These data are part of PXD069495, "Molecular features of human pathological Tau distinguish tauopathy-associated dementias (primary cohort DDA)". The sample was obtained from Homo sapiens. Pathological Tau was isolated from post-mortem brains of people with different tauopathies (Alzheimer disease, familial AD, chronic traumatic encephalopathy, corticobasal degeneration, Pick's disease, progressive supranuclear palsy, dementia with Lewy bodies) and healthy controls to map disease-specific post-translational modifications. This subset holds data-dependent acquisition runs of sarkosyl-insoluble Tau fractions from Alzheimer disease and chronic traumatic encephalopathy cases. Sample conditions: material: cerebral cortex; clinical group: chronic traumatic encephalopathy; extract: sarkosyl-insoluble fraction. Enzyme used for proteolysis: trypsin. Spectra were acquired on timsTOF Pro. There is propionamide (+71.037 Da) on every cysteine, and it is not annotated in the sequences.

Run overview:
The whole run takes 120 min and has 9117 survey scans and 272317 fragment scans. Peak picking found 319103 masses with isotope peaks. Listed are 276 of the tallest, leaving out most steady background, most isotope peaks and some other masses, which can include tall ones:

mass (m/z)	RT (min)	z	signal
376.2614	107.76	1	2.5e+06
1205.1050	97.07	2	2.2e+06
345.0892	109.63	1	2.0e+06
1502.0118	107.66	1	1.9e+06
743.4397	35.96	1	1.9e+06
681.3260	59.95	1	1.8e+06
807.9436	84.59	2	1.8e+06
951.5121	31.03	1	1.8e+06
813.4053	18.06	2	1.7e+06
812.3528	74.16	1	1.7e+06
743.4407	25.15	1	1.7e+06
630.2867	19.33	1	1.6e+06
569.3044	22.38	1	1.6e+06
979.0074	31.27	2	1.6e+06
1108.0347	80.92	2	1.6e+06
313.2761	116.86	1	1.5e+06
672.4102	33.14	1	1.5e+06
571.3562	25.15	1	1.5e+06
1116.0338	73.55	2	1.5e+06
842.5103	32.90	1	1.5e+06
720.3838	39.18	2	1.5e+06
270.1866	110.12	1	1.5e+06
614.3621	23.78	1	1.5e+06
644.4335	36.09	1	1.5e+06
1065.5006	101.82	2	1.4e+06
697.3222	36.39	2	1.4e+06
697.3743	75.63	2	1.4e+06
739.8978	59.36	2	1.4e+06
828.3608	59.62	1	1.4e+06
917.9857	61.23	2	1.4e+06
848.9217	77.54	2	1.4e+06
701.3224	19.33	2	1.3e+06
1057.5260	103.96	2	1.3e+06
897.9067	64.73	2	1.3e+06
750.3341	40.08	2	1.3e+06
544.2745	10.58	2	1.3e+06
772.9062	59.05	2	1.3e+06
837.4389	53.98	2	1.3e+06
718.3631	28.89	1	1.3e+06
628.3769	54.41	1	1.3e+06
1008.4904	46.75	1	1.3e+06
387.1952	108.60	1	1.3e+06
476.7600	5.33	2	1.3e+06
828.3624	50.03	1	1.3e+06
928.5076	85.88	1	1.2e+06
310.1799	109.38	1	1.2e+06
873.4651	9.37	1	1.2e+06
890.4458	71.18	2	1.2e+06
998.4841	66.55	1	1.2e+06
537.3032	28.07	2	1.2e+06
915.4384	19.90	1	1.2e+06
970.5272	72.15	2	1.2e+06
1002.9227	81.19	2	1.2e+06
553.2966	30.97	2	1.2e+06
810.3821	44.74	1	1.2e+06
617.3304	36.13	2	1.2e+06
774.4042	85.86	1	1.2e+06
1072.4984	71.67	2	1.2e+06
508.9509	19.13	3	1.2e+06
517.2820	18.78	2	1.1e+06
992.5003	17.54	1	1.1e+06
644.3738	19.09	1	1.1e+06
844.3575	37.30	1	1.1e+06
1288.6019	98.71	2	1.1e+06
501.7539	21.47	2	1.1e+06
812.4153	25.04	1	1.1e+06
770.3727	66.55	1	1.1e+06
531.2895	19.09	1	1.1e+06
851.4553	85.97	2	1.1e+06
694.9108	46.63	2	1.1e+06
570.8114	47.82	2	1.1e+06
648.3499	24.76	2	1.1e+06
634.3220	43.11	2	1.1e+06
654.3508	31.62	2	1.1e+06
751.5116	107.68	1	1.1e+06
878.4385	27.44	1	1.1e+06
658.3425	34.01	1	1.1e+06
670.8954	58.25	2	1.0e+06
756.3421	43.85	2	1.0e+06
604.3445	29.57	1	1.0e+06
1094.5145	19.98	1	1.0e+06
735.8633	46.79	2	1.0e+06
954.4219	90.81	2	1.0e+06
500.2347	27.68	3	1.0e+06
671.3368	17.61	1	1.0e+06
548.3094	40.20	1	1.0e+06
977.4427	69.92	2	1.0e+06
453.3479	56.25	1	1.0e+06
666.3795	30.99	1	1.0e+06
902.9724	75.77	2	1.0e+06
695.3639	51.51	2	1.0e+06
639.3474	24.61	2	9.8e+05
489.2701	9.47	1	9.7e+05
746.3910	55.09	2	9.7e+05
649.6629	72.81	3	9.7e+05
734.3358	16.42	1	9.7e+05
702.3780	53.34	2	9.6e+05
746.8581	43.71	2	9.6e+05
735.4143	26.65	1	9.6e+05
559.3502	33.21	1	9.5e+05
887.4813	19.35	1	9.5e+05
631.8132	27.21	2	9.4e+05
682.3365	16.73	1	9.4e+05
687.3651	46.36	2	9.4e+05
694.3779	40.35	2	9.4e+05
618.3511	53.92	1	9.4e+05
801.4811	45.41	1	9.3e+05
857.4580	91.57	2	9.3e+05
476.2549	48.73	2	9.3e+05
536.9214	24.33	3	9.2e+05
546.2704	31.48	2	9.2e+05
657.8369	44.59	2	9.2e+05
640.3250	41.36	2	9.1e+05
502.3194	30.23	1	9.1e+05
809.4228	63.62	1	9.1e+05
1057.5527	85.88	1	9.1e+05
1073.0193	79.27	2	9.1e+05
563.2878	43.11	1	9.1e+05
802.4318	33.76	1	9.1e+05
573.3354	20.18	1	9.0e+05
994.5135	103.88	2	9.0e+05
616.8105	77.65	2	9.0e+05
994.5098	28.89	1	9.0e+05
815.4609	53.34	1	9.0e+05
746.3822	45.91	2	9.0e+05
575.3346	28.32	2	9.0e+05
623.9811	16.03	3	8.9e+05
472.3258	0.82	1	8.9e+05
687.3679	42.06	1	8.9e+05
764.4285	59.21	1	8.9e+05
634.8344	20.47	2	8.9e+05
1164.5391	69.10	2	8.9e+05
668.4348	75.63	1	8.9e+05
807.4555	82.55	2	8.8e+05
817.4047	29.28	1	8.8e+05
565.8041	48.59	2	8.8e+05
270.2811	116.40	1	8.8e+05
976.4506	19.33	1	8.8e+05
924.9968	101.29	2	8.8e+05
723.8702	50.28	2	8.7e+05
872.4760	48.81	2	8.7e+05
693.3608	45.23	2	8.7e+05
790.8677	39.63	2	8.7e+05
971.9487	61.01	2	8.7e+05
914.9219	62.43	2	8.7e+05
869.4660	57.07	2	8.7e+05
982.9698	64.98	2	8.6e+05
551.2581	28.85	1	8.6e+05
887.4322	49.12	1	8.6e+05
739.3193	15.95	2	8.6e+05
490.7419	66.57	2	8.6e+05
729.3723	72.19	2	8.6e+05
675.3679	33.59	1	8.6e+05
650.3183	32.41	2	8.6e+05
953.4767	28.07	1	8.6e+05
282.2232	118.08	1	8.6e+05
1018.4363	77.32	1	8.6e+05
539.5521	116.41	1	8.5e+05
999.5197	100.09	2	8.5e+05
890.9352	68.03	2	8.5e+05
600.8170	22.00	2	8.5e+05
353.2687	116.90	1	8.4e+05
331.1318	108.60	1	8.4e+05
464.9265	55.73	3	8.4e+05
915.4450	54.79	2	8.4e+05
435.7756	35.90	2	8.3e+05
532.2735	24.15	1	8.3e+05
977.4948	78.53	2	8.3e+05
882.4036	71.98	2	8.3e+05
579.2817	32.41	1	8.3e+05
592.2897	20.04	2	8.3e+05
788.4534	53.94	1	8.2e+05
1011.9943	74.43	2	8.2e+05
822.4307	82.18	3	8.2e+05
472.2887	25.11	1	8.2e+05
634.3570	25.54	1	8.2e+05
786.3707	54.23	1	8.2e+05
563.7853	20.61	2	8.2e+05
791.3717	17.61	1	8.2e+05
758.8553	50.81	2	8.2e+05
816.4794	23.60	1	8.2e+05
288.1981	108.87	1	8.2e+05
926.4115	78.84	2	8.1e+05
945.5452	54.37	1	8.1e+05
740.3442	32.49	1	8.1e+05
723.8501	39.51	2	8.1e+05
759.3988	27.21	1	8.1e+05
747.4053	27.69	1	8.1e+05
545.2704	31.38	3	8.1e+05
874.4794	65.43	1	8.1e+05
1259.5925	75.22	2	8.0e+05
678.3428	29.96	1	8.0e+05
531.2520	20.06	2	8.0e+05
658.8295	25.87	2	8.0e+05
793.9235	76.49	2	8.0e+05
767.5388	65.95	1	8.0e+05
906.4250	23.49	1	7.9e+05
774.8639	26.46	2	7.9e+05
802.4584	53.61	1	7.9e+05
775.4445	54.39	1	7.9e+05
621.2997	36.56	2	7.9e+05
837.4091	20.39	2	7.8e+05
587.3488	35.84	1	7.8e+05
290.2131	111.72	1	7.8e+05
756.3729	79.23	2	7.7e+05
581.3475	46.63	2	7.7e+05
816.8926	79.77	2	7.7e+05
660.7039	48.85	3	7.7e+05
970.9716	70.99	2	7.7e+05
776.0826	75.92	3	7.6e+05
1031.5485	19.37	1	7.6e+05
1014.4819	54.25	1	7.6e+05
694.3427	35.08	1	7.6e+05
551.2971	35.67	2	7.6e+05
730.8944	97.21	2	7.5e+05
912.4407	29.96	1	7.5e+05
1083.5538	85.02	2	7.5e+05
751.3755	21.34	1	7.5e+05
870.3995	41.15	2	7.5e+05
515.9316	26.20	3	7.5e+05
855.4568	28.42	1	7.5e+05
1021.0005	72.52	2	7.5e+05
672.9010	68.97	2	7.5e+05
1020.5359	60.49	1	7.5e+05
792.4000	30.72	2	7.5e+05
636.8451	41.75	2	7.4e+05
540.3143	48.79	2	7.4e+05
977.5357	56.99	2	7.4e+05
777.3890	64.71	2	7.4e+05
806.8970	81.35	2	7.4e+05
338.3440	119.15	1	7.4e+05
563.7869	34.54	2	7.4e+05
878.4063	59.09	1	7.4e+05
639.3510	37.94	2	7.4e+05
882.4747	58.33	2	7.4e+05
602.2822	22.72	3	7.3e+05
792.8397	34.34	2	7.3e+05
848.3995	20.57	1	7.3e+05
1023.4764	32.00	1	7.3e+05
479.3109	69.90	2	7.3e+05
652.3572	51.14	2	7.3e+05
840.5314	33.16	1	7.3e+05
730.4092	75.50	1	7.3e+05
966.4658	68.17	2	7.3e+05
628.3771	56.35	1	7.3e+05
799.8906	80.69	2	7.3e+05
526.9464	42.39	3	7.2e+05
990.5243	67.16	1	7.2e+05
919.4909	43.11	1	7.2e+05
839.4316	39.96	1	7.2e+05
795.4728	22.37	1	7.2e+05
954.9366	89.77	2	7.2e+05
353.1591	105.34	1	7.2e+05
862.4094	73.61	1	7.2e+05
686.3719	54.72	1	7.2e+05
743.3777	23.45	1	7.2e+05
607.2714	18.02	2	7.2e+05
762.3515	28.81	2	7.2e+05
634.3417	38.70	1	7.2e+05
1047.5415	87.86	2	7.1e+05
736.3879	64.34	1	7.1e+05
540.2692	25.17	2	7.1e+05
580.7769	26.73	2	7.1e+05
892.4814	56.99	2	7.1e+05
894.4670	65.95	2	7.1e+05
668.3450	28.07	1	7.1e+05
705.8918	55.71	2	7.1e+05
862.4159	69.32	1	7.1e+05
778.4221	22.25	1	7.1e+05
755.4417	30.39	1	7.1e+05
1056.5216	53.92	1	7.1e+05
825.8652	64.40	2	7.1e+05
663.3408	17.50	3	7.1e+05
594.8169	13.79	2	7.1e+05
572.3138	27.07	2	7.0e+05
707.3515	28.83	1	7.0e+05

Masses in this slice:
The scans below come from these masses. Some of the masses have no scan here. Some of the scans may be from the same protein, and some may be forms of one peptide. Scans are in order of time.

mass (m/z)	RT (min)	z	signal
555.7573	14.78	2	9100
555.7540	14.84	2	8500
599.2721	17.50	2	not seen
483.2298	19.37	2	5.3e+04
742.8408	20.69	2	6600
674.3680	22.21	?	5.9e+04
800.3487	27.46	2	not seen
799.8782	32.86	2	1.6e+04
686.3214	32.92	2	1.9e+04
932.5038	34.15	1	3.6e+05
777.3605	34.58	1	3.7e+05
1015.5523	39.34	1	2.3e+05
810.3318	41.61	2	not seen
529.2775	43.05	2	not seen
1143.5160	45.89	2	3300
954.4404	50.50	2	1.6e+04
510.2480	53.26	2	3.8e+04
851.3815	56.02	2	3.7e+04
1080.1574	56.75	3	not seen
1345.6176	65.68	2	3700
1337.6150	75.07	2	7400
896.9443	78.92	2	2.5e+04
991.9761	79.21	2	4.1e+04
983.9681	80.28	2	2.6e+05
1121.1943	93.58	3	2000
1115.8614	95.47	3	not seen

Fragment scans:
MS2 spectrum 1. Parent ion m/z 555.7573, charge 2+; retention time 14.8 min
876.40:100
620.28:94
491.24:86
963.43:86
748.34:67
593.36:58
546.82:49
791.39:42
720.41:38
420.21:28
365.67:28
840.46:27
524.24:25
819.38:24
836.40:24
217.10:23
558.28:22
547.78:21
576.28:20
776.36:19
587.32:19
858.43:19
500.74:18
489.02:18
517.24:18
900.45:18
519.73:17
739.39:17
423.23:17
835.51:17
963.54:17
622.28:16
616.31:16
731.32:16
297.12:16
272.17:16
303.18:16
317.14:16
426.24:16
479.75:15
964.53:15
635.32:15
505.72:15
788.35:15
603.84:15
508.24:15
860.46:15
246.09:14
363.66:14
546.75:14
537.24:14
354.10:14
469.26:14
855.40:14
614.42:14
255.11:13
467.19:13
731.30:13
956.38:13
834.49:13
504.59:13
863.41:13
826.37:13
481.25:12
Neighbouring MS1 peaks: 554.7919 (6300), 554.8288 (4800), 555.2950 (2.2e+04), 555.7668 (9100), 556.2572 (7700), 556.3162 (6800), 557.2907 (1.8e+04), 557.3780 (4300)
Call: FSGAQEACAR [0.99]
Annotated peaks:
| m/z | ion |
|---|---|
| 420.21 | y(3) +CAR |
| 491.24 | y(4) +A |
| 748.34 | y(6) +QE |
| 819.38 | y(7) +A |
| 876.40 | y(8) +G |
| 963.43 | y(9) +S |
| 620.28 | b(6) |
| 731.32 | y(6)-NH3 |
| 365.67 | y(6)-H2O++ |
| 217.10 | b(2)-H2O |
| 546.75 | prec-H2O++ |

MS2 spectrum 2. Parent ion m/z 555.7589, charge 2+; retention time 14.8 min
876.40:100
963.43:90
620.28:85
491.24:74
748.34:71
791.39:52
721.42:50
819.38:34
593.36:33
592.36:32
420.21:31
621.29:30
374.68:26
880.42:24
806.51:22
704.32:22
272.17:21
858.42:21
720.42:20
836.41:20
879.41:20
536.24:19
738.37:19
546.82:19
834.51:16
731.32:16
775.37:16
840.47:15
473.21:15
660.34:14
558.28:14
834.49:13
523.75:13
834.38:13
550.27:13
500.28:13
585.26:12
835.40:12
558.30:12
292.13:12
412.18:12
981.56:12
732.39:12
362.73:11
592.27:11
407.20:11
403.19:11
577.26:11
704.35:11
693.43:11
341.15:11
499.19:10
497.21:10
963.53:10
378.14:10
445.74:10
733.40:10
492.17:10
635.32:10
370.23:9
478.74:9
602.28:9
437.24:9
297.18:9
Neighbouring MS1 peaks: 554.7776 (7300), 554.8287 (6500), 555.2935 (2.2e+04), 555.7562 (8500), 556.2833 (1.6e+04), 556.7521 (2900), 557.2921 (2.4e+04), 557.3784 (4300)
Same precursor as scan 1 and at about the same time. Shared peaks include scan 1's y(3), y(4), y(6), y(7), y(8) and y(9).
Call: FSGAQEACAR [0.99]
Annotated peaks:
| m/z | ion |
|---|---|
| 420.21 | y(3) +CAR |
| 491.24 | y(4) +A |
| 620.28 | y(5) +E |
| 748.34 | y(6) +Q |
| 374.68 | y(6)++ |
| 819.38 | y(7) +A |
| 876.40 | y(8) +G |
| 963.43 | y(9) +S |
| 292.13 | b(3) +FSG |
| 602.28 | y(5)-H2O |
| 731.32 | y(6)-NH3 |
| 473.21 | b(5)-H2O |

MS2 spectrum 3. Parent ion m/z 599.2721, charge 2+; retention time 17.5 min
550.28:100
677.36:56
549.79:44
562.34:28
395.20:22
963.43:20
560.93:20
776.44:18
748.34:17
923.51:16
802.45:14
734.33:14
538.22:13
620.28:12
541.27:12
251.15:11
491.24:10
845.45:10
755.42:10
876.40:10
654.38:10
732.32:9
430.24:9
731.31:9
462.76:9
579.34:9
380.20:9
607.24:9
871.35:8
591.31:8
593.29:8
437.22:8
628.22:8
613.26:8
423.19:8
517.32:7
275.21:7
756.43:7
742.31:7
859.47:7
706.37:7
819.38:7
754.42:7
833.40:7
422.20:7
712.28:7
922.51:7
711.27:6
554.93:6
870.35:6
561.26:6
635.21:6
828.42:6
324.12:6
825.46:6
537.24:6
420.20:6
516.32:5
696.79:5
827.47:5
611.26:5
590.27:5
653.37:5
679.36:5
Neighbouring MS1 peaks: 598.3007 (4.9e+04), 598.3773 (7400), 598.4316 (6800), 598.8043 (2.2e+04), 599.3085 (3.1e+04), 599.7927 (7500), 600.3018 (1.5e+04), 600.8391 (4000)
Relative to scan 2, the neutral mass is about 87.03 Da heavier. Shared peaks include scan 2's y(3), y(4), y(5), y(6), y(7), y(8) and y(9).
Call: SFSGAQEACAR [0.90]
Annotated peaks:
| m/z | ion |
|---|---|
| 420.20 | y(3) +CAR |
| 491.24 | y(4) +A |
| 620.28 | y(5) +E |
| 748.34 | y(6) +Q |
| 819.38 | y(7) +A |
| 876.40 | y(8) +G |
| 963.43 | y(9) +S |
| 731.31 | y(6)-NH3 |

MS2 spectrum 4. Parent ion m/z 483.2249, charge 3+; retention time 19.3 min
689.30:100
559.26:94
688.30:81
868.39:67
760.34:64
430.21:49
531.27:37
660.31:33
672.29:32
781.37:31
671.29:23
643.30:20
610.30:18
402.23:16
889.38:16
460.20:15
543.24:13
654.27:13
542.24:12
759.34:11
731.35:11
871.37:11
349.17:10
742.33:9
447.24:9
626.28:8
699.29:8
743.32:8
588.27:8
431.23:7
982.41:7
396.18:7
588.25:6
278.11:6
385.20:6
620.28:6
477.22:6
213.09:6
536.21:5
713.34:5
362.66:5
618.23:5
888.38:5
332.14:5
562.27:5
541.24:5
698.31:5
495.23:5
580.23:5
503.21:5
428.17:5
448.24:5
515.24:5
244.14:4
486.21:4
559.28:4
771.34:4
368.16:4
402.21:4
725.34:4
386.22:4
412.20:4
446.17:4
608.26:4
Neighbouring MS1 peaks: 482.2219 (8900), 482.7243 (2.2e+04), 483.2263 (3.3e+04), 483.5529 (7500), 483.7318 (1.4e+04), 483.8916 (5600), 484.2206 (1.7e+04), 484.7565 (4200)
Call: RSWEEAET(-h2o)QCR [0.90]
Annotated peaks:
| m/z | ion |
|---|---|
| 349.17 | y(2) +CR |
| 477.22 | y(3) +Q |
| 689.30 | y(5) +ET(-h2o) |
| 760.34 | y(6) +A |
| 889.38 | y(7) +E |
| 244.14 | b(2) +RS |
| 559.26 | b(4) +WE |
| 688.30 | b(5) +E |
| 759.34 | b(6) +A |
| 888.38 | b(7) +E |
| 486.21 | b(8)++ +T(-h2o) |
| 332.14 | y(2)-NH3 |
| 460.20 | y(3)-NH3 |
| 543.24 | y(4)-NH3 |
| 671.29 | y(5)-H2O |
| 541.24 | b(9)-H2O++ |
| 402.23 | a(3) |
| 531.27 | a(4) |
| 660.31 | a(5) |
| 731.35 | a(6) |
| 213.09 | int(ET(-h2o)) |

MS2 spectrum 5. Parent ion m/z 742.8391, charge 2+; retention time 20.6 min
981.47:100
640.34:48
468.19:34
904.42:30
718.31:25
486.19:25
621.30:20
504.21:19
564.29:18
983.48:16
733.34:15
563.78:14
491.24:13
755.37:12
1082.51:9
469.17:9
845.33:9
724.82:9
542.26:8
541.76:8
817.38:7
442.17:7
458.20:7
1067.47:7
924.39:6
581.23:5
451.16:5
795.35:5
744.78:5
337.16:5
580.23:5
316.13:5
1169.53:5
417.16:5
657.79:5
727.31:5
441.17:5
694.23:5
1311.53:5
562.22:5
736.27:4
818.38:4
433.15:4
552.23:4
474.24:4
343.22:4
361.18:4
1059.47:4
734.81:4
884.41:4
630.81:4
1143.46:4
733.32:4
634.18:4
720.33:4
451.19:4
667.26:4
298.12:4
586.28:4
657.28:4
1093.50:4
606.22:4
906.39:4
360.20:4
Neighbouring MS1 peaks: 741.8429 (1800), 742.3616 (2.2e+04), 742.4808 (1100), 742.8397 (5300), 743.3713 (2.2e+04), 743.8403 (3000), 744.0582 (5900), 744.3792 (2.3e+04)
Call: GGGGSSTPEDPAEAPR [0.90]
Annotated peaks:
| m/z | ion |
|---|---|
| 640.34 | y(6) |
| 755.37 | y(7) +D |
| 884.41 | y(8) +E |
| 981.47 | y(9) +P |
| 491.24 | y(9)++ |
| 1082.51 | y(10) +T |
| 541.76 | y(10)++ |
| 1169.53 | y(11) +S |
| 316.13 | b(5) |
| 504.21 | b(7) +ST |
| 845.33 | b(10) +PED |
| 298.12 | b(5)-H2O |
| 486.19 | b(7)-H2O |
| 542.26 | y(10)++ 13C |

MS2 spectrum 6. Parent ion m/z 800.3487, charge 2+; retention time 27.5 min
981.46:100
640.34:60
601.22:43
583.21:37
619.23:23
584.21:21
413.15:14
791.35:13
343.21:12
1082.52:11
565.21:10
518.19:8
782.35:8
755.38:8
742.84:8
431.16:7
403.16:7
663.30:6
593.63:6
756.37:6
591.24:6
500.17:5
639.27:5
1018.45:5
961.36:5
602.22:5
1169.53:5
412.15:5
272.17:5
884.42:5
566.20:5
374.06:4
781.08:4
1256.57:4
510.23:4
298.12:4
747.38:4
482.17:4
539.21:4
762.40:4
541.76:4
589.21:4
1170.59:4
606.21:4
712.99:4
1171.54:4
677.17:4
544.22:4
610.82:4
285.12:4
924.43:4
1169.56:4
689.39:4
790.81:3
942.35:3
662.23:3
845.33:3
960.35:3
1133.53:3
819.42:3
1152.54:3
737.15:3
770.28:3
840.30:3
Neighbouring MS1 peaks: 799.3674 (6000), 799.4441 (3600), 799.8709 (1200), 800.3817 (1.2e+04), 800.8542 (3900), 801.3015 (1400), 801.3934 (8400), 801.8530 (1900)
Against scan 5, this peptide measures about 115.02 Da heavier. Shared peaks include that scan's y(6), y(7), y(8), y(9), y(10), y(10)++ and y(11). Shifted by that mass: that scan's b(5) to 431.16 (b(6) here), b(7) to 619.23 (b(8) here), b(10) to 960.35 (b(11) here).
Call: DGGGGSSTPEDPAEAPR [0.99]
Annotated peaks:
| m/z | ion |
|---|---|
| 272.17 | y(2) +PR |
| 343.21 | y(3) +A |
| 640.34 | y(6) +PAE |
| 755.38 | y(7) +D |
| 884.42 | y(8) +E |
| 981.46 | y(9) +P |
| 1082.52 | y(10) +T |
| 541.76 | y(10)++ |
| 1169.53 | y(11) +S |
| 1256.57 | y(12) +S |
| 742.84 | y(16)++ |
| 431.16 | b(6) |
| 518.19 | b(7) +S |
| 619.23 | b(8) +T |
| 845.33 | b(10) +PE |
| 960.35 | b(11) +D |
| 413.15 | b(6)-H2O |
| 500.17 | b(7)-H2O |
| 601.22 | b(8)-H2O |
| 942.35 | b(11)-H2O |
| 403.16 | a(6) |
| 591.24 | a(8) |
| 791.35 | prec-H2O++ |

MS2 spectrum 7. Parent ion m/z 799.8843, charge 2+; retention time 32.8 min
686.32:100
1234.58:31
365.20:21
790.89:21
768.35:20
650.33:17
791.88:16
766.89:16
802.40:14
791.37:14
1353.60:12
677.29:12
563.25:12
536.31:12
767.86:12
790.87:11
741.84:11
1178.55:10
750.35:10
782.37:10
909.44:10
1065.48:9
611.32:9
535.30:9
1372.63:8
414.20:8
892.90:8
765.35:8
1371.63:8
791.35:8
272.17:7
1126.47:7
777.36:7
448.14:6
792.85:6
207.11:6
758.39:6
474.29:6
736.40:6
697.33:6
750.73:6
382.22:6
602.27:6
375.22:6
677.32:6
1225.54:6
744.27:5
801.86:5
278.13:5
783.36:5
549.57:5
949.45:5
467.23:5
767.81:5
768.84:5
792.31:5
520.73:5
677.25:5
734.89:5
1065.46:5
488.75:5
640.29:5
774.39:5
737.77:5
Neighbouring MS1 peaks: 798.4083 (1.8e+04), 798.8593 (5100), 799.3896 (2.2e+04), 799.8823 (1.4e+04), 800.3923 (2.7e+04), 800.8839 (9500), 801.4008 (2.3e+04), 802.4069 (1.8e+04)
Call: VQHGIDDSSDAVEVK [0.99]
Annotated peaks:
| m/z | ion |
|---|---|
| 375.22 | y(3) +EVK |
| 474.29 | y(4) +V |
| 949.45 | y(9) |
| 1234.58 | y(12) +GID |
| 1371.63 | y(13) +H |
| 686.32 | y(13)++ |
| 750.35 | y(14)++ +Q |
| 365.20 | b(3) +VQH |
| 535.30 | b(5) +GI |
| 650.33 | b(6) +D |
| 765.35 | b(7) +D |
| 563.25 | b(11)++ |
| 1353.60 | b(13) +VE |
| 677.29 | b(13)++ |
| 677.32 | y(13)-H2O++ |
| 741.84 | y(14)-NH3++ |
| 790.89 | prec-H2O++ |
| 791.37 | prec-NH3++ |
| 1372.63 | y(13) 13C |

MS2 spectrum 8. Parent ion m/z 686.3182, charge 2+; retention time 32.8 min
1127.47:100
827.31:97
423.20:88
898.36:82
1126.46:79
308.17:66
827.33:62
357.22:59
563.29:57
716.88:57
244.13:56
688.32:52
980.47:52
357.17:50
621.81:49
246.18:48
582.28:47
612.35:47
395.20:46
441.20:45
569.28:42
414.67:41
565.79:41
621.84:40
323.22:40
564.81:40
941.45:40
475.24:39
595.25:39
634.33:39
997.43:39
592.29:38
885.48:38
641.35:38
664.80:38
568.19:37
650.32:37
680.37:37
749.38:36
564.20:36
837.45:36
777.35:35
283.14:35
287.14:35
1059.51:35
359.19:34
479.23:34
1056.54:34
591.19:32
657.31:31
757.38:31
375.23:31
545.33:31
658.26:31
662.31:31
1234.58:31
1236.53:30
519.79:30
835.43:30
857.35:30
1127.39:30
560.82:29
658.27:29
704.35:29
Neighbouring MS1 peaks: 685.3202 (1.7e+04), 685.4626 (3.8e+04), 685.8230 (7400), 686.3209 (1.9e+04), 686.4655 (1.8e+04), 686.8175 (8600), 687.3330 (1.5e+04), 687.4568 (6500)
Relative to scan 7, the neutral mass is about 227.13 Da lighter. Recurring here: scan 7's y(12). Shifted by that mass: scan 7's b(5) to 308.17 (b(3) here), b(6) to 423.20 (b(4) here), b(13) to 1126.46 (b(11) here).
Call: HGIDDSSDAVEVK [0.90]
Annotated peaks:
| m/z | ion |
|---|---|
| 246.18 | y(2) +VK |
| 545.33 | y(5) +AVE |
| 1234.58 | y(12) |
| 308.17 | b(3) +HGI |
| 423.20 | b(4) +D |
| 827.31 | b(8) |
| 898.36 | b(9) +A |
| 997.43 | b(10) +V |
| 1126.46 | b(11) +E |
| 357.22 | y(3)-H2O |
| 1127.47 | b(11) 13C |

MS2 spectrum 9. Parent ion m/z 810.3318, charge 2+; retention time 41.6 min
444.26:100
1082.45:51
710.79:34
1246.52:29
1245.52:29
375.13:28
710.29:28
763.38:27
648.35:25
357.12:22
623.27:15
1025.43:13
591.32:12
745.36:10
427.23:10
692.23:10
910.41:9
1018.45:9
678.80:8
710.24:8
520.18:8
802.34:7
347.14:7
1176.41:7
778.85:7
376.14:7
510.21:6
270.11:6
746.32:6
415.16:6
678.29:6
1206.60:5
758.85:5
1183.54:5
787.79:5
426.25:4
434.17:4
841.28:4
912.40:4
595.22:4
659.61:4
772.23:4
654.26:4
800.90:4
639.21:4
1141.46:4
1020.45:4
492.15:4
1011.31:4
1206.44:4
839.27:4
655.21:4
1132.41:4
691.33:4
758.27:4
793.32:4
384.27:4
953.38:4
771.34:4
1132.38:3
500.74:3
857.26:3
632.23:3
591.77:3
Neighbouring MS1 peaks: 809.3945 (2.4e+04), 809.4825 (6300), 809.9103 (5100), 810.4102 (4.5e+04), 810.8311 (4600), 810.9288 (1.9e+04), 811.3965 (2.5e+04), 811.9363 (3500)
Call: EACYGDM(ox)DGFP(ox)GVR [0.70]
Annotated peaks:
| m/z | ion |
|---|---|
| 444.26 | y(4) |
| 591.32 | y(5) +F |
| 648.35 | y(6) +G |
| 763.38 | y(7) +D |
| 910.41 | y(8) +M(ox) |
| 1025.43 | y(9) +D |
| 1082.45 | y(10) +G |
| 1245.52 | y(11) +Y |
| 623.27 | y(11)++ |
| 710.29 | y(12)++ +C |
| 375.13 | b(3) +EAC |
| 595.22 | b(5) +YG |
| 710.24 | b(6) +D |
| 1176.41 | b(10) |
| 426.25 | y(4)-H2O |
| 427.23 | y(4)-NH3 |
| 745.36 | y(7)-H2O |
| 1018.45 | y(10)-CH4SO |
| 678.29 | y(12)-CH4SO++ |
| 357.12 | b(3)-H2O |
| 520.18 | b(4)-H2O |
| 692.23 | b(6)-H2O |
| 839.27 | b(7)-H2O |
| 1011.31 | b(9)-H2O |
| 347.14 | a(3) |
| 710.79 | y(12)++ 13C |
| 1246.52 | y(11) 13C |

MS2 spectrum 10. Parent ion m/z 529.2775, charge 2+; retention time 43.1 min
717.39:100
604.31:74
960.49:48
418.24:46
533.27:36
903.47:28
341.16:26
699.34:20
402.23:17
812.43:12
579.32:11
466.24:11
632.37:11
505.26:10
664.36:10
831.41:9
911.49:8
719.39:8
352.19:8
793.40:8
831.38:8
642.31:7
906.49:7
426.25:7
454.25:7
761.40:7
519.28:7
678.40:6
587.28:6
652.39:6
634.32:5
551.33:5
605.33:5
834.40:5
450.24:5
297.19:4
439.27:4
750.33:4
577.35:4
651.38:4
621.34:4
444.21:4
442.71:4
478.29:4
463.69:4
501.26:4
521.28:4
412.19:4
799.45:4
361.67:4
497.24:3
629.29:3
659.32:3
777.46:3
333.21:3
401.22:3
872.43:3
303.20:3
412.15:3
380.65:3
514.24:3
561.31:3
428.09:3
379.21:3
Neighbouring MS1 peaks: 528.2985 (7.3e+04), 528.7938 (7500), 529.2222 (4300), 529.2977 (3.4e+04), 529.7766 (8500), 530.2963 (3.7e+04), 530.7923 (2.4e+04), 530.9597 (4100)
Call: PGWLADGSVR [0.99]
Annotated peaks:
| m/z | ion |
|---|---|
| 418.24 | y(4) |
| 533.27 | y(5) +D |
| 604.31 | y(6) +A |
| 717.39 | y(7) +L |
| 903.47 | y(8) +W |
| 960.49 | y(9) +G |
| 341.16 | b(3) +PGW |
| 454.25 | b(4) +L |
| 401.22 | y(4)-NH3 |
| 587.28 | y(6)-NH3 |
| 426.25 | a(4) |

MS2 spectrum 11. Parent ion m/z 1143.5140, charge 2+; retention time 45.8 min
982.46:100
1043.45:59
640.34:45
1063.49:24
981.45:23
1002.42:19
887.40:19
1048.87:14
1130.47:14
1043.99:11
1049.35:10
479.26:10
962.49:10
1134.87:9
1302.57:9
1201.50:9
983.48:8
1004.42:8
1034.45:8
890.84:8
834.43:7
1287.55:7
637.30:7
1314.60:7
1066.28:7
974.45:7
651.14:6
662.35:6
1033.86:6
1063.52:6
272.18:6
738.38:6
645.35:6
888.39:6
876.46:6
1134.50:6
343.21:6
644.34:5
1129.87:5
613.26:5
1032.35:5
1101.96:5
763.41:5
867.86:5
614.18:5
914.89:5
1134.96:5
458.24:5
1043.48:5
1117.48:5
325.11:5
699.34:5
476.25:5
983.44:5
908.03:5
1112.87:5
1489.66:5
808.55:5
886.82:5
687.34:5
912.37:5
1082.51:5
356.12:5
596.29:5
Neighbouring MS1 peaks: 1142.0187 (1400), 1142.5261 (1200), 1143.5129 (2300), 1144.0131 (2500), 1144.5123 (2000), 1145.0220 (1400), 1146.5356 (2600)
Relative to scan 6, the neutral mass is about 686.33 Da heavier. The peaks in common include that scan's y(2), y(3), y(6), y(9) and y(10). Moved by the same mass: that scan's b(6) to 1117.48 (b(12) here).
Call: SIPIM(ox)EDGGGGSSTPEDPAEAPR [0.85]; alternatively SIP(ox)IMEDGGGGSSTPEDPAEAPR [0.05]
Annotated peaks under the best match:
| m/z | ion |
|---|---|
| 272.18 | y(2) +PR |
| 343.21 | y(3) +A |
| 640.34 | y(6) +PAE |
| 981.45 | y(9) +PED |
| 1082.51 | y(10) +T |
| 1043.45 | y(21)++ |
| 687.34 | b(6) |
| 1117.48 | b(12) |
| 1034.45 | y(21)-H2O++ |
| 1287.55 | b(14)-H2O |
| 1134.50 | prec-H2O++ |

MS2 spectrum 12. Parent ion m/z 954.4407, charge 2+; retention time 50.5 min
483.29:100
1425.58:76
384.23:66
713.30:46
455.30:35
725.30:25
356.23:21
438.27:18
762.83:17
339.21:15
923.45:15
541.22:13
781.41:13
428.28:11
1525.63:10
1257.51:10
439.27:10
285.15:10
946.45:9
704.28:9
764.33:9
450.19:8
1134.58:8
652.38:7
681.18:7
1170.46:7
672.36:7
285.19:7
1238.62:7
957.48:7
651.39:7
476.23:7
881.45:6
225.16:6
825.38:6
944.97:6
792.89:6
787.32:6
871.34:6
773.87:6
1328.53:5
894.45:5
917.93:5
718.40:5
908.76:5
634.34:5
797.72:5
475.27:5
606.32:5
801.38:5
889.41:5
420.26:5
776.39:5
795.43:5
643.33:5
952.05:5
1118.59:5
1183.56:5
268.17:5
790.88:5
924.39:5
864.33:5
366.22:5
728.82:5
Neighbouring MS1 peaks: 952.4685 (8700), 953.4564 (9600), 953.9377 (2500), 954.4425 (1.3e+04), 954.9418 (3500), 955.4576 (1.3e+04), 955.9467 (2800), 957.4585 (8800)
Call: GGVAVVPASGDCVPSPCHN [0.99]
Annotated peaks:
| m/z | ion |
|---|---|
| 541.22 | y(4) |
| 725.30 | y(6) +PS |
| 1170.46 | y(10) |
| 1257.51 | y(11) +S |
| 1328.53 | y(12) +A |
| 1425.58 | y(13) +P |
| 713.30 | y(13)++ |
| 762.83 | y(14)++ +V |
| 285.15 | b(4) |
| 384.23 | b(5) +V |
| 483.29 | b(6) +V |
| 651.39 | b(8) +PA |
| 795.43 | b(10) +SG |
| 1183.56 | b(13) +DCV |
| 704.28 | y(13)-H2O++ |
| 366.22 | b(5)-H2O |
| 356.23 | a(5) |
| 455.30 | a(6) |
| 268.17 | int(VPA) |

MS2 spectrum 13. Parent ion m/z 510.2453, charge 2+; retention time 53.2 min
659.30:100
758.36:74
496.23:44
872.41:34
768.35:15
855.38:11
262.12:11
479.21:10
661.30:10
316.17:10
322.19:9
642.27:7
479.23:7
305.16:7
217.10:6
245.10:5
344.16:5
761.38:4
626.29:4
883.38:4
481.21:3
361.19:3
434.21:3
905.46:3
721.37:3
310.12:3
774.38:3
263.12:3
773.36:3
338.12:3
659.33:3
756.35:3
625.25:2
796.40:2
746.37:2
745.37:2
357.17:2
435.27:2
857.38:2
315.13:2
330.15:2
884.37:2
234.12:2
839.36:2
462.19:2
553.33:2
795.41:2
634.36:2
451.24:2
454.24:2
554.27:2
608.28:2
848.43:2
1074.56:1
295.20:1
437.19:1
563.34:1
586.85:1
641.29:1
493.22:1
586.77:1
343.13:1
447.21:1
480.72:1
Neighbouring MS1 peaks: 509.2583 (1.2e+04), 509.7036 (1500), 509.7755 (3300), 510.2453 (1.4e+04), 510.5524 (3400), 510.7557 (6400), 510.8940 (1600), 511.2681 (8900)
Call: FNVYCFR [0.99]
Annotated peaks:
| m/z | ion |
|---|---|
| 322.19 | y(2) +FR |
| 496.23 | y(3) +C |
| 659.30 | y(4) +Y |
| 330.15 | y(4)++ |
| 758.36 | y(5) +V |
| 872.41 | y(6) +N |
| 361.19 | b(3) +FNV |
| 305.16 | y(2)-NH3 |
| 479.21 | y(3)-NH3 |
| 642.27 | y(4)-NH3 |
| 855.38 | y(6)-NH3 |
| 245.10 | b(2)-NH3 |
| 344.16 | b(3)-NH3 |
| 234.12 | a(2) |
| 310.12 | int(YC-CO) |
| 338.12 | int(YC) |
| 437.19 | int(VYC) |

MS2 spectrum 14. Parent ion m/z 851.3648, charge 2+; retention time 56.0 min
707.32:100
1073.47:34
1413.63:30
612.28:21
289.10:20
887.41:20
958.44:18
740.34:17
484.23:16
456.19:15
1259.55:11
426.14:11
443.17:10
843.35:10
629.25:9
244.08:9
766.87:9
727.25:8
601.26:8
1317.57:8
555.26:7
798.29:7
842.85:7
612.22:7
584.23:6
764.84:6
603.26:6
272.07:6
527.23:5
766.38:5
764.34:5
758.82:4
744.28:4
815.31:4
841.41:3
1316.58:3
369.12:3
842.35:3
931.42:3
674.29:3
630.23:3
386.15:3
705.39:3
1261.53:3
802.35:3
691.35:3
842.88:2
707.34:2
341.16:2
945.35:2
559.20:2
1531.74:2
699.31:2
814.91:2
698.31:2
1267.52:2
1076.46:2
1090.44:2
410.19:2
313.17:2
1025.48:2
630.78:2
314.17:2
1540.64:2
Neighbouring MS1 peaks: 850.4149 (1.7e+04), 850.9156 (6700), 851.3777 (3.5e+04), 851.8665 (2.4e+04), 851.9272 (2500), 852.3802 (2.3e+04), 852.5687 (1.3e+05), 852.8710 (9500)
Call: CNPGWDAFQGACYK [0.99]
Annotated peaks:
| m/z | ion |
|---|---|
| 484.23 | y(3) +CYK |
| 555.26 | y(4) +A |
| 612.28 | y(5) +G |
| 740.34 | y(6) +Q |
| 887.41 | y(7) +F |
| 958.44 | y(8) +A |
| 1073.47 | y(9) +D |
| 1259.55 | y(10) +W |
| 1316.58 | y(11) +G |
| 1413.63 | y(12) +P |
| 707.32 | y(12)++ |
| 764.34 | y(13)++ +N |
| 289.10 | b(2) +CN |
| 386.15 | b(3) +P |
| 443.17 | b(4) +G |
| 629.25 | b(5) +W |
| 744.28 | b(6) +D |
| 815.31 | b(7) +A |
| 1090.44 | b(9) +FQ |
| 698.31 | y(12)-H2O++ |
| 272.07 | b(2)-NH3 |
| 369.12 | b(3)-NH3 |
| 426.14 | b(4)-NH3 |
| 612.22 | b(5)-NH3 |
| 727.25 | b(6)-NH3 |
| 798.29 | b(7)-NH3 |
| 945.35 | b(8)-NH3 |
| 601.26 | a(5) |
| 842.35 | prec-H2O++ |
| 842.85 | prec-NH3++ |
| 341.16 | int(PGW) |
| 456.19 | int(PGWD) |
| 527.23 | int(PGWDA) |
| 674.29 | int(PGWDAF) |
| 764.84 | y(13)++ 13C |
| 843.35 | prec-NH3++ 13C |

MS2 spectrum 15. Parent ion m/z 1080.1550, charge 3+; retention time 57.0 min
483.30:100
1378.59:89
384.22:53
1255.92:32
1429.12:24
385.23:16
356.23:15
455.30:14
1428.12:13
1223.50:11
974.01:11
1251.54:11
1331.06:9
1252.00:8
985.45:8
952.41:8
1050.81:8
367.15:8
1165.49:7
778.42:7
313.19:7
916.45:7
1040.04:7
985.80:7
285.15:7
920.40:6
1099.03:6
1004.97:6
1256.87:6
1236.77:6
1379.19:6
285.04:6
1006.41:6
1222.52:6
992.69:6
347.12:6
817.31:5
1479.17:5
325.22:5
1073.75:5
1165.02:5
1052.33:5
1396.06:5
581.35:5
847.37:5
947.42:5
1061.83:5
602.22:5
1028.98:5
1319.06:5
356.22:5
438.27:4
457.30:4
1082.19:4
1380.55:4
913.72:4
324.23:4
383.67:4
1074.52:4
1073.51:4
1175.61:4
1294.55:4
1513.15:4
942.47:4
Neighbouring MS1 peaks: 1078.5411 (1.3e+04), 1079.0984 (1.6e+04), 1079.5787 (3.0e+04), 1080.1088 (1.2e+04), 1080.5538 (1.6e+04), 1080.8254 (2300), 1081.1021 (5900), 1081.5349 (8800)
Compared with scan 12, this peptide measures about 1330.58 Da heavier. The peaks in common include that scan's b(4), b(5) and b(6). Shifted by that mass, divided by the ion's charge: scan 12's y(13)++ to 1378.59 (y(25)++ here), y(14)++ to 1428.12 (y(26)++ here).
Call: GGVAVVPASGDCVPSPCHNGGTCLEEEEGVR [0.90]
Annotated peaks:
| m/z | ion |
|---|---|
| 847.37 | y(7) |
| 1165.02 | y(20)++ |
| 1222.52 | y(21)++ +D |
| 1294.55 | y(23)++ +SG |
| 1378.59 | y(25)++ +PA |
| 1428.12 | y(26)++ +V |
| 1513.15 | y(28)++ +AV |
| 285.15 | b(4) |
| 384.22 | b(5) +V |
| 483.30 | b(6) +V |

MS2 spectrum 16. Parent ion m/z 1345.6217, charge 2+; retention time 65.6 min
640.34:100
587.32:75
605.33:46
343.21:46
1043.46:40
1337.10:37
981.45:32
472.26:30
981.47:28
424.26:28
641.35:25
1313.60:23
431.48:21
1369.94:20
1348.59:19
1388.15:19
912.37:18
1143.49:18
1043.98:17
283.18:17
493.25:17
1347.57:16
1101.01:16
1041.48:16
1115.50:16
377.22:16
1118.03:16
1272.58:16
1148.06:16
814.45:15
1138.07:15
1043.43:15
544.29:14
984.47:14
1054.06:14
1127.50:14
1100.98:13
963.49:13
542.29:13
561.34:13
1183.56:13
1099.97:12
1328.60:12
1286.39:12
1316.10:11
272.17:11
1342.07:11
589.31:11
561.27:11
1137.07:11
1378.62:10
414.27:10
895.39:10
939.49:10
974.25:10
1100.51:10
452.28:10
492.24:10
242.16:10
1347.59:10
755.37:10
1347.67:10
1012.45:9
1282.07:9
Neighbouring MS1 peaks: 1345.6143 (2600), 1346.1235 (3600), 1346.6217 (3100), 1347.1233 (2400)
Compared with scan 11, this peptide measures about 404.22 Da heavier. Shared peaks include that scan's y(2), y(3), y(6), y(9) and y(21)++.
Call: GAIYSIPIM(ox)EDGGGGSSTPEDPAEAPR [0.90]
Annotated peaks:
| m/z | ion |
|---|---|
| 272.17 | y(2) +PR |
| 343.21 | y(3) +A |
| 640.34 | y(6) +PAE |
| 755.37 | y(7) +D |
| 981.47 | y(9) +PE |
| 1313.60 | y(13) |
| 1043.46 | y(21)++ |
| 1143.49 | y(23)++ +SI |
| 492.24 | b(5) |
| 605.33 | b(6) +I |
| 1272.58 | y(25)-H2O++ |
| 587.32 | b(6)-H2O |
| 1337.10 | prec-NH3++ |

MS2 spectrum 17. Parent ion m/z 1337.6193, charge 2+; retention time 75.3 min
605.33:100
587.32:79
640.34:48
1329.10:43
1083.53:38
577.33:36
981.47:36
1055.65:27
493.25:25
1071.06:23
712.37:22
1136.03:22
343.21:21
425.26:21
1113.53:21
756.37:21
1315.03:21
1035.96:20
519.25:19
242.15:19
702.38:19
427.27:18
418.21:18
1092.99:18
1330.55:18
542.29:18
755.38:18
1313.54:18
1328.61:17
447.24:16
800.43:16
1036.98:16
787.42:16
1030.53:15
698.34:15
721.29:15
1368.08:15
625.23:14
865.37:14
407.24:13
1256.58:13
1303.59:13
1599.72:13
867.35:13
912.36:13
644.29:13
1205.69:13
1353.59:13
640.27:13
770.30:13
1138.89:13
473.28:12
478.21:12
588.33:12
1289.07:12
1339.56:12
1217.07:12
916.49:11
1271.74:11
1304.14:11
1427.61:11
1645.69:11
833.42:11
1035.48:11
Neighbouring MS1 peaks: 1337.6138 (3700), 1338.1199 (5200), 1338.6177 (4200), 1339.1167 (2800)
Relative to scan 16, this peptide measures about 16.00 Da lighter. Recurring here: scan 16's b(6), y(3), y(6), y(7) and y(9).
Call: GAIYSIPIMEDGGGGSSTPEDPAEAPR [0.90]
Annotated peaks:
| m/z | ion |
|---|---|
| 343.21 | y(3) +APR |
| 640.34 | y(6) +PAE |
| 755.38 | y(7) +D |
| 981.47 | y(9) +PE |
| 1256.58 | y(12) +SST |
| 1427.61 | y(15) +GGG |
| 1599.72 | y(17) +DG |
| 1217.07 | y(24)++ |
| 242.15 | b(3) +GAI |
| 605.33 | b(6) +YSI |
| 702.38 | b(7) +P |
| 1353.59 | y(14)-NH3 |
| 587.32 | b(6)-H2O |
| 577.33 | a(6) |
| 1328.61 | prec-H2O++ |
| 1329.10 | prec-NH3++ |

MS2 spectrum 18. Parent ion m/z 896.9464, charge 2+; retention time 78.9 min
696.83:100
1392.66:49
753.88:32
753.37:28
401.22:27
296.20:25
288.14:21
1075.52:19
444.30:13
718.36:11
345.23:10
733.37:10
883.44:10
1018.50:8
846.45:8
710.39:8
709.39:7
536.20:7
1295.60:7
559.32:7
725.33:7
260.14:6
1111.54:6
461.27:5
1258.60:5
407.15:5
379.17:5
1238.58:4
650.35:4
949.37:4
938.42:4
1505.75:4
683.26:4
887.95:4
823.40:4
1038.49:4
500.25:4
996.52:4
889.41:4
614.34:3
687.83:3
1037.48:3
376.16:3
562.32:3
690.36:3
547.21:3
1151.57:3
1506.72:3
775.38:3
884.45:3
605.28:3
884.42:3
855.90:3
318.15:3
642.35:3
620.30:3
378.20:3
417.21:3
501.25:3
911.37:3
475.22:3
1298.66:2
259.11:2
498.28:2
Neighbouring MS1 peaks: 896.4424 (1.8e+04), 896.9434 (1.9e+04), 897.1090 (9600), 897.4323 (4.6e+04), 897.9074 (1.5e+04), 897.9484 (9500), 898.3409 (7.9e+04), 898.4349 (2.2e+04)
Call: LCLPGYGGDLCDVGLR [0.99]
Annotated peaks:
| m/z | ion |
|---|---|
| 345.23 | y(3) +GLR |
| 444.30 | y(4) +V |
| 559.32 | y(5) +D |
| 733.37 | y(6) +C |
| 846.45 | y(7) +L |
| 1018.50 | y(9) +GD |
| 1075.52 | y(10) +G |
| 1238.58 | y(11) +Y |
| 1295.60 | y(12) +G |
| 1392.66 | y(13) +P |
| 696.83 | y(13)++ |
| 1505.75 | y(14) +L |
| 753.37 | y(14)++ |
| 288.14 | b(2) +LC |
| 401.22 | b(3) +L |
| 498.28 | b(4) +P |
| 718.36 | b(6) +GY |
| 775.38 | b(7) +G |
| 687.83 | y(13)-H2O++ |
| 260.14 | a(2) |
| 690.36 | a(6) |
| 887.95 | prec-H2O++ |
| 318.15 | int(PGY) |
| 547.21 | int(PGYGGD) |
| 753.88 | y(14)++ 13C |

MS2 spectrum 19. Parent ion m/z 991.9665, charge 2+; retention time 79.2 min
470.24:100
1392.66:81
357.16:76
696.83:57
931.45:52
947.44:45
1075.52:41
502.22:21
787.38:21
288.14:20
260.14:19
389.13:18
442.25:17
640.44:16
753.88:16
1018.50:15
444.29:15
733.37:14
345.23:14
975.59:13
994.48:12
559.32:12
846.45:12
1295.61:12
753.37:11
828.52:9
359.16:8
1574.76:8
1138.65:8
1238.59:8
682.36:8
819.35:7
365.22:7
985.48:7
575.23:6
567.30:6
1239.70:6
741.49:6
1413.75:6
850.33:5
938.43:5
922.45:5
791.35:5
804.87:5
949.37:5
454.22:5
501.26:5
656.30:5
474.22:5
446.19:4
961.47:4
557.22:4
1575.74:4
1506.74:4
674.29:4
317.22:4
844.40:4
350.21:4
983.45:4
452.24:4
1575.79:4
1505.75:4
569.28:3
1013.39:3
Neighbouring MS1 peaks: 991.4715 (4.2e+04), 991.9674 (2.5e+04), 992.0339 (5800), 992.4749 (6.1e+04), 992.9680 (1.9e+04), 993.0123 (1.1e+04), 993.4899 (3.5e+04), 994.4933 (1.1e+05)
Call: not identified

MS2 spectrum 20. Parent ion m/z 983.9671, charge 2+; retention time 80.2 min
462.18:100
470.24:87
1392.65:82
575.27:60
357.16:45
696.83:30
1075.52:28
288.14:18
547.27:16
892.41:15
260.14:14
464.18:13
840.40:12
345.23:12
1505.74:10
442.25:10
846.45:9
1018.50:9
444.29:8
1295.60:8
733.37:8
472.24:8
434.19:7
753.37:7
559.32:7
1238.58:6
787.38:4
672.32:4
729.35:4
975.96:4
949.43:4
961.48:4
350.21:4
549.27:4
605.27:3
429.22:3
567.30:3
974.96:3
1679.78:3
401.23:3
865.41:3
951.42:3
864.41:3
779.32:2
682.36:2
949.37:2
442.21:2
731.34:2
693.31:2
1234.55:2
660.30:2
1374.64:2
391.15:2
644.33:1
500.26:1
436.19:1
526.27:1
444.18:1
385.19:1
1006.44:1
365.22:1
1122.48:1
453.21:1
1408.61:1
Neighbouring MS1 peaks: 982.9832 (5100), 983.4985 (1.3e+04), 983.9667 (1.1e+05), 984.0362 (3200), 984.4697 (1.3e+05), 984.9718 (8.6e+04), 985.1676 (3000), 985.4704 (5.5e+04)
Against scan 18, this peptide measures about 174.04 Da heavier. The peaks in common include that scan's y(9), y(10), y(11), y(12), y(13), y(13)++, y(14) and y(14)++. Moved by the same mass: that scan's b(2) to 462.18 (b(3) here), b(3) to 575.27 (b(4) here), b(4) to 672.32 (b(5) here), b(6) to 892.41 (b(7) here), b(7) to 949.43 (b(8) here).
Call: CLCLPGYGGDLCDVGLR [0.99]
Annotated peaks:
| m/z | ion |
|---|---|
| 345.23 | y(3) +GLR |
| 444.29 | y(4) +V |
| 559.32 | y(5) +D |
| 733.37 | y(6) +C |
| 846.45 | y(7) +L |
| 961.48 | y(8) +D |
| 1018.50 | y(9) +G |
| 1075.52 | y(10) +G |
| 1238.58 | y(11) +Y |
| 1295.60 | y(12) +G |
| 1392.65 | y(13) +P |
| 696.83 | y(13)++ |
| 1505.74 | y(14) +L |
| 753.37 | y(14)++ |
| 1679.78 | y(15) +C |
| 840.40 | y(15)++ |
| 288.14 | b(2) +CL |
| 462.18 | b(3) +C |
| 575.27 | b(4) +L |
| 672.32 | b(5) +P |
| 729.35 | b(6) +G |
| 892.41 | b(7) +Y |
| 949.43 | b(8) +G |
| 1006.44 | b(9) +G |
| 1234.55 | b(11) +DL |
| 1408.61 | b(12) +C |
| 472.24 | y(8)-H2O++ |
| 1374.64 | y(13)-H2O |
| 444.18 | b(3)-H2O |
| 260.14 | a(2) |
| 434.19 | a(3) |
| 547.27 | a(4) |
| 644.33 | a(5) |
| 864.41 | a(7) |
| 974.96 | prec-H2O++ |
| 385.19 | int(CLP) |
| 401.23 | int(LCL) |
| 442.21 | int(CLPG) |
| 865.41 | a(7) 13C |

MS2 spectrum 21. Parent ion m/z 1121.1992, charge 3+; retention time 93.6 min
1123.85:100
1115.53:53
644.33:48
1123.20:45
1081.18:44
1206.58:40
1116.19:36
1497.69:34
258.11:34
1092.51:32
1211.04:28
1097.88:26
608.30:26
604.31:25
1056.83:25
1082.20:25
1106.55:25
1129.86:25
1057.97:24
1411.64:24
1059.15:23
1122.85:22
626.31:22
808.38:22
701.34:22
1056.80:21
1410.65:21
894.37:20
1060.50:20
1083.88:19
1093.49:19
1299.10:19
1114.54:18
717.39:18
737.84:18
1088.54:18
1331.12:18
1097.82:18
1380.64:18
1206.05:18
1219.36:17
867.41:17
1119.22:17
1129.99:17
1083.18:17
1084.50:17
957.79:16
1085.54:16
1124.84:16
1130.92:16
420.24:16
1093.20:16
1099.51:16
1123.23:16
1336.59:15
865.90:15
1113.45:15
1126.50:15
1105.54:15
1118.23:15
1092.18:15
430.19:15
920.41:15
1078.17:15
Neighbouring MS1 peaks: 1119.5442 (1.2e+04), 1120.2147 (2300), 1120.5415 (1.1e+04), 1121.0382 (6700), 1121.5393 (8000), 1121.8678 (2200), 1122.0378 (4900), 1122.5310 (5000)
Call: GAEIATTGQLYAAWDGGLDHCSP(ox)GWLADGSVR [0.35]
Annotated peaks:
| m/z | ion |
|---|---|
| 604.31 | y(6) |
| 717.39 | y(7) +L |
| 1057.97 | y(19)++ |
| 1093.49 | y(20)++ +A |
| 1331.12 | y(24)++ |
| 258.11 | b(3) +GAE |
| 644.33 | b(7) |
| 701.34 | b(8) +G |
| 1105.54 | b(11) +QLY |
| 1084.50 | y(20)-H2O++ |
| 626.31 | b(7)-H2O |
| 1088.54 | b(11)-NH3 |
| 1092.51 | b(21)-H2O++ |
| 1115.53 | prec-NH3+++ |

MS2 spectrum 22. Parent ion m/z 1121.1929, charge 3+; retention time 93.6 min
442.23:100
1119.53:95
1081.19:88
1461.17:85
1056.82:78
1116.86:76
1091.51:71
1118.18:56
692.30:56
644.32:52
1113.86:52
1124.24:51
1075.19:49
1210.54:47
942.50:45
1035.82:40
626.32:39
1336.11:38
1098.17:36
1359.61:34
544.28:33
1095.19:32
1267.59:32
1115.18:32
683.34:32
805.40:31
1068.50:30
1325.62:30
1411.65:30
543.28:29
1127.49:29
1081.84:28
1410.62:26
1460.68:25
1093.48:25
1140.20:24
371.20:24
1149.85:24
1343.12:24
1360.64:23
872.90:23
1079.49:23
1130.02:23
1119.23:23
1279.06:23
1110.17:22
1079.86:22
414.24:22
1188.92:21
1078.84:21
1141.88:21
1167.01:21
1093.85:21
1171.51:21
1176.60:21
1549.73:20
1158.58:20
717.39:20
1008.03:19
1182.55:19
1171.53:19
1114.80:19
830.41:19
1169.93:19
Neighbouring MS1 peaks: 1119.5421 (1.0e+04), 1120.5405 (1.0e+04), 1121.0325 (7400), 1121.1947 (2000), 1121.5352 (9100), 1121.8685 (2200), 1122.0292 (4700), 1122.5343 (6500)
Call: GAEIATTGQLYAAWDGGLDHCSP(ox)GWLADGSVR [0.35]
Annotated peaks:
| m/z | ion |
|---|---|
| 717.39 | y(7) |
| 1093.48 | y(20)++ |
| 1210.54 | y(22)++ +YA |
| 1359.61 | y(25)++ +GQL |
| 1460.68 | y(27)++ +TT |
| 371.20 | b(4) |
| 442.23 | b(5) +A |
| 543.28 | b(6) +T |
| 644.32 | b(7) +T |
| 942.50 | b(10) +GQL |
| 1176.60 | b(12) +YA |
| 626.32 | b(7)-H2O |
| 683.34 | b(8)-H2O |
| 1158.58 | b(12)-H2O |
| 414.24 | a(5) |
| 1115.18 | prec-H2O+++ |

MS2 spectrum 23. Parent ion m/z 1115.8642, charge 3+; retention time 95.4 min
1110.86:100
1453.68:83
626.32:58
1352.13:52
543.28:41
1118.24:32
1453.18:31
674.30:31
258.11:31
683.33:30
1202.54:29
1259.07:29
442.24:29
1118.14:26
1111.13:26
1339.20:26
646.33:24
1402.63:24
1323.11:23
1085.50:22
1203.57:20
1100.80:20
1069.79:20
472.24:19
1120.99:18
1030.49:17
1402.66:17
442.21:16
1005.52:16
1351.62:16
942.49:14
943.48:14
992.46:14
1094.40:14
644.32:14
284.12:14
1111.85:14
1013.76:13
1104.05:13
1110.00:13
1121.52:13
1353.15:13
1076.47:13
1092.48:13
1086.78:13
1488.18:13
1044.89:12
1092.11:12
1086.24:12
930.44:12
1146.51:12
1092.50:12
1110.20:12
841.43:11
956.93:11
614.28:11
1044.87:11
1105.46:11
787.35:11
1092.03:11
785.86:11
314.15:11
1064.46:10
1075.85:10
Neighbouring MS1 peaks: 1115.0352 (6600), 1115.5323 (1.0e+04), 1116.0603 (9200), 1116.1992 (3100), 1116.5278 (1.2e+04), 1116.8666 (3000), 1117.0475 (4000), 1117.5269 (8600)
Call: GAEIATTGQLYAAWDGGLDHCSPGWLADGSVR [0.90]
Annotated peaks:
| m/z | ion |
|---|---|
| 785.86 | y(14)++ |
| 956.93 | y(18)++ |
| 1085.50 | y(20)++ +AW |
| 1120.99 | y(21)++ +A |
| 1202.54 | y(22)++ +Y |
| 1259.07 | y(23)++ +L |
| 1323.11 | y(24)++ +Q |
| 1351.62 | y(25)++ +G |
| 1488.18 | y(28)++ +ATT |
| 258.11 | b(3) +GAE |
| 442.24 | b(5) +IA |
| 543.28 | b(6) +T |
| 644.32 | b(7) +T |
| 942.49 | b(10) +GQL |
| 943.48 | y(9)-NH3 |
| 472.24 | y(9)-NH3++ |
| 1076.47 | y(20)-H2O++ |
| 626.32 | b(7)-H2O |
| 683.33 | b(8)-H2O |
| 1092.50 | b(21)-H2O++ |
| 1110.20 | prec-NH3+++ |

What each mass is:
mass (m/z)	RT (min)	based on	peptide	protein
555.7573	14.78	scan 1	FSGAQEACAR	BCAN
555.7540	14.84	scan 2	FSGAQEACAR	BCAN
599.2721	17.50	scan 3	SFSGAQEACAR	BCAN
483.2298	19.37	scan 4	RSWEEAET(-h2o)QCR	BCAN
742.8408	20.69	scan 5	GGGGSSTPEDPAEAPR	BCAN
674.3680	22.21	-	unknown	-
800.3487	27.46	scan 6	DGGGGSSTPEDPAEAPR	BCAN
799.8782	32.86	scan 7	VQHGIDDSSDAVEVK	BCAN
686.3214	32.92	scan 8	HGIDDSSDAVEVK	BCAN
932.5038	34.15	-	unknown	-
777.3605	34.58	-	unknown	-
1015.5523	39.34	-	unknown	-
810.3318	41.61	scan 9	EACYGDM(ox)DGFP(ox)GVR (uncertain)	BCAN, if the peptide is right
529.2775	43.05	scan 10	PGWLADGSVR	BCAN (or a close relative)
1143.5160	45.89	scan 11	SIPIM(ox)EDGGGGSSTPEDPAEAPR (site uncertain)	BCAN
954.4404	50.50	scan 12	GGVAVVPASGDCVPSPCHN	BCAN
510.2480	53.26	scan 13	FNVYCFR	BCAN
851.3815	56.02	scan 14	CNPGWDAFQGACYK	BCAN
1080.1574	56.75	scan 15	GGVAVVPASGDCVPSPCHNGGTCLEEEEGVR	BCAN
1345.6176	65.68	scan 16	GAIYSIPIM(ox)EDGGGGSSTPEDPAEAPR	BCAN
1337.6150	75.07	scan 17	GAIYSIPIMEDGGGGSSTPEDPAEAPR	BCAN
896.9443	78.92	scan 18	LCLPGYGGDLCDVGLR	BCAN
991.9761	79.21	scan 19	unknown	-
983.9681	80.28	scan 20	CLCLPGYGGDLCDVGLR	BCAN
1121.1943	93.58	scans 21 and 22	GAEIATTGQLYAAWDGGLDHCSP(ox)GWLADGSVR (only a guess)	BCAN, if the peptide is right
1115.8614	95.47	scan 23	GAEIATTGQLYAAWDGGLDHCSPGWLADGSVR	BCAN

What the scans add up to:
- Scans 1, 2, 3, 4, 5, 6, 7, 8, 10, 11, 12, 13, 14, 15, 16, 17, 18, 20 and 23: 17 peptides of Brevican core protein (BCAN, Q96GW7). These scans cover residues 139-153, 171-181, 281-312, 348-354, 403-429, 639-686, 688-701 and 707-717 of its 911 residues. 1 of the peptides could also come from a close relative. Scans 9, 21 and 22 may belong here too.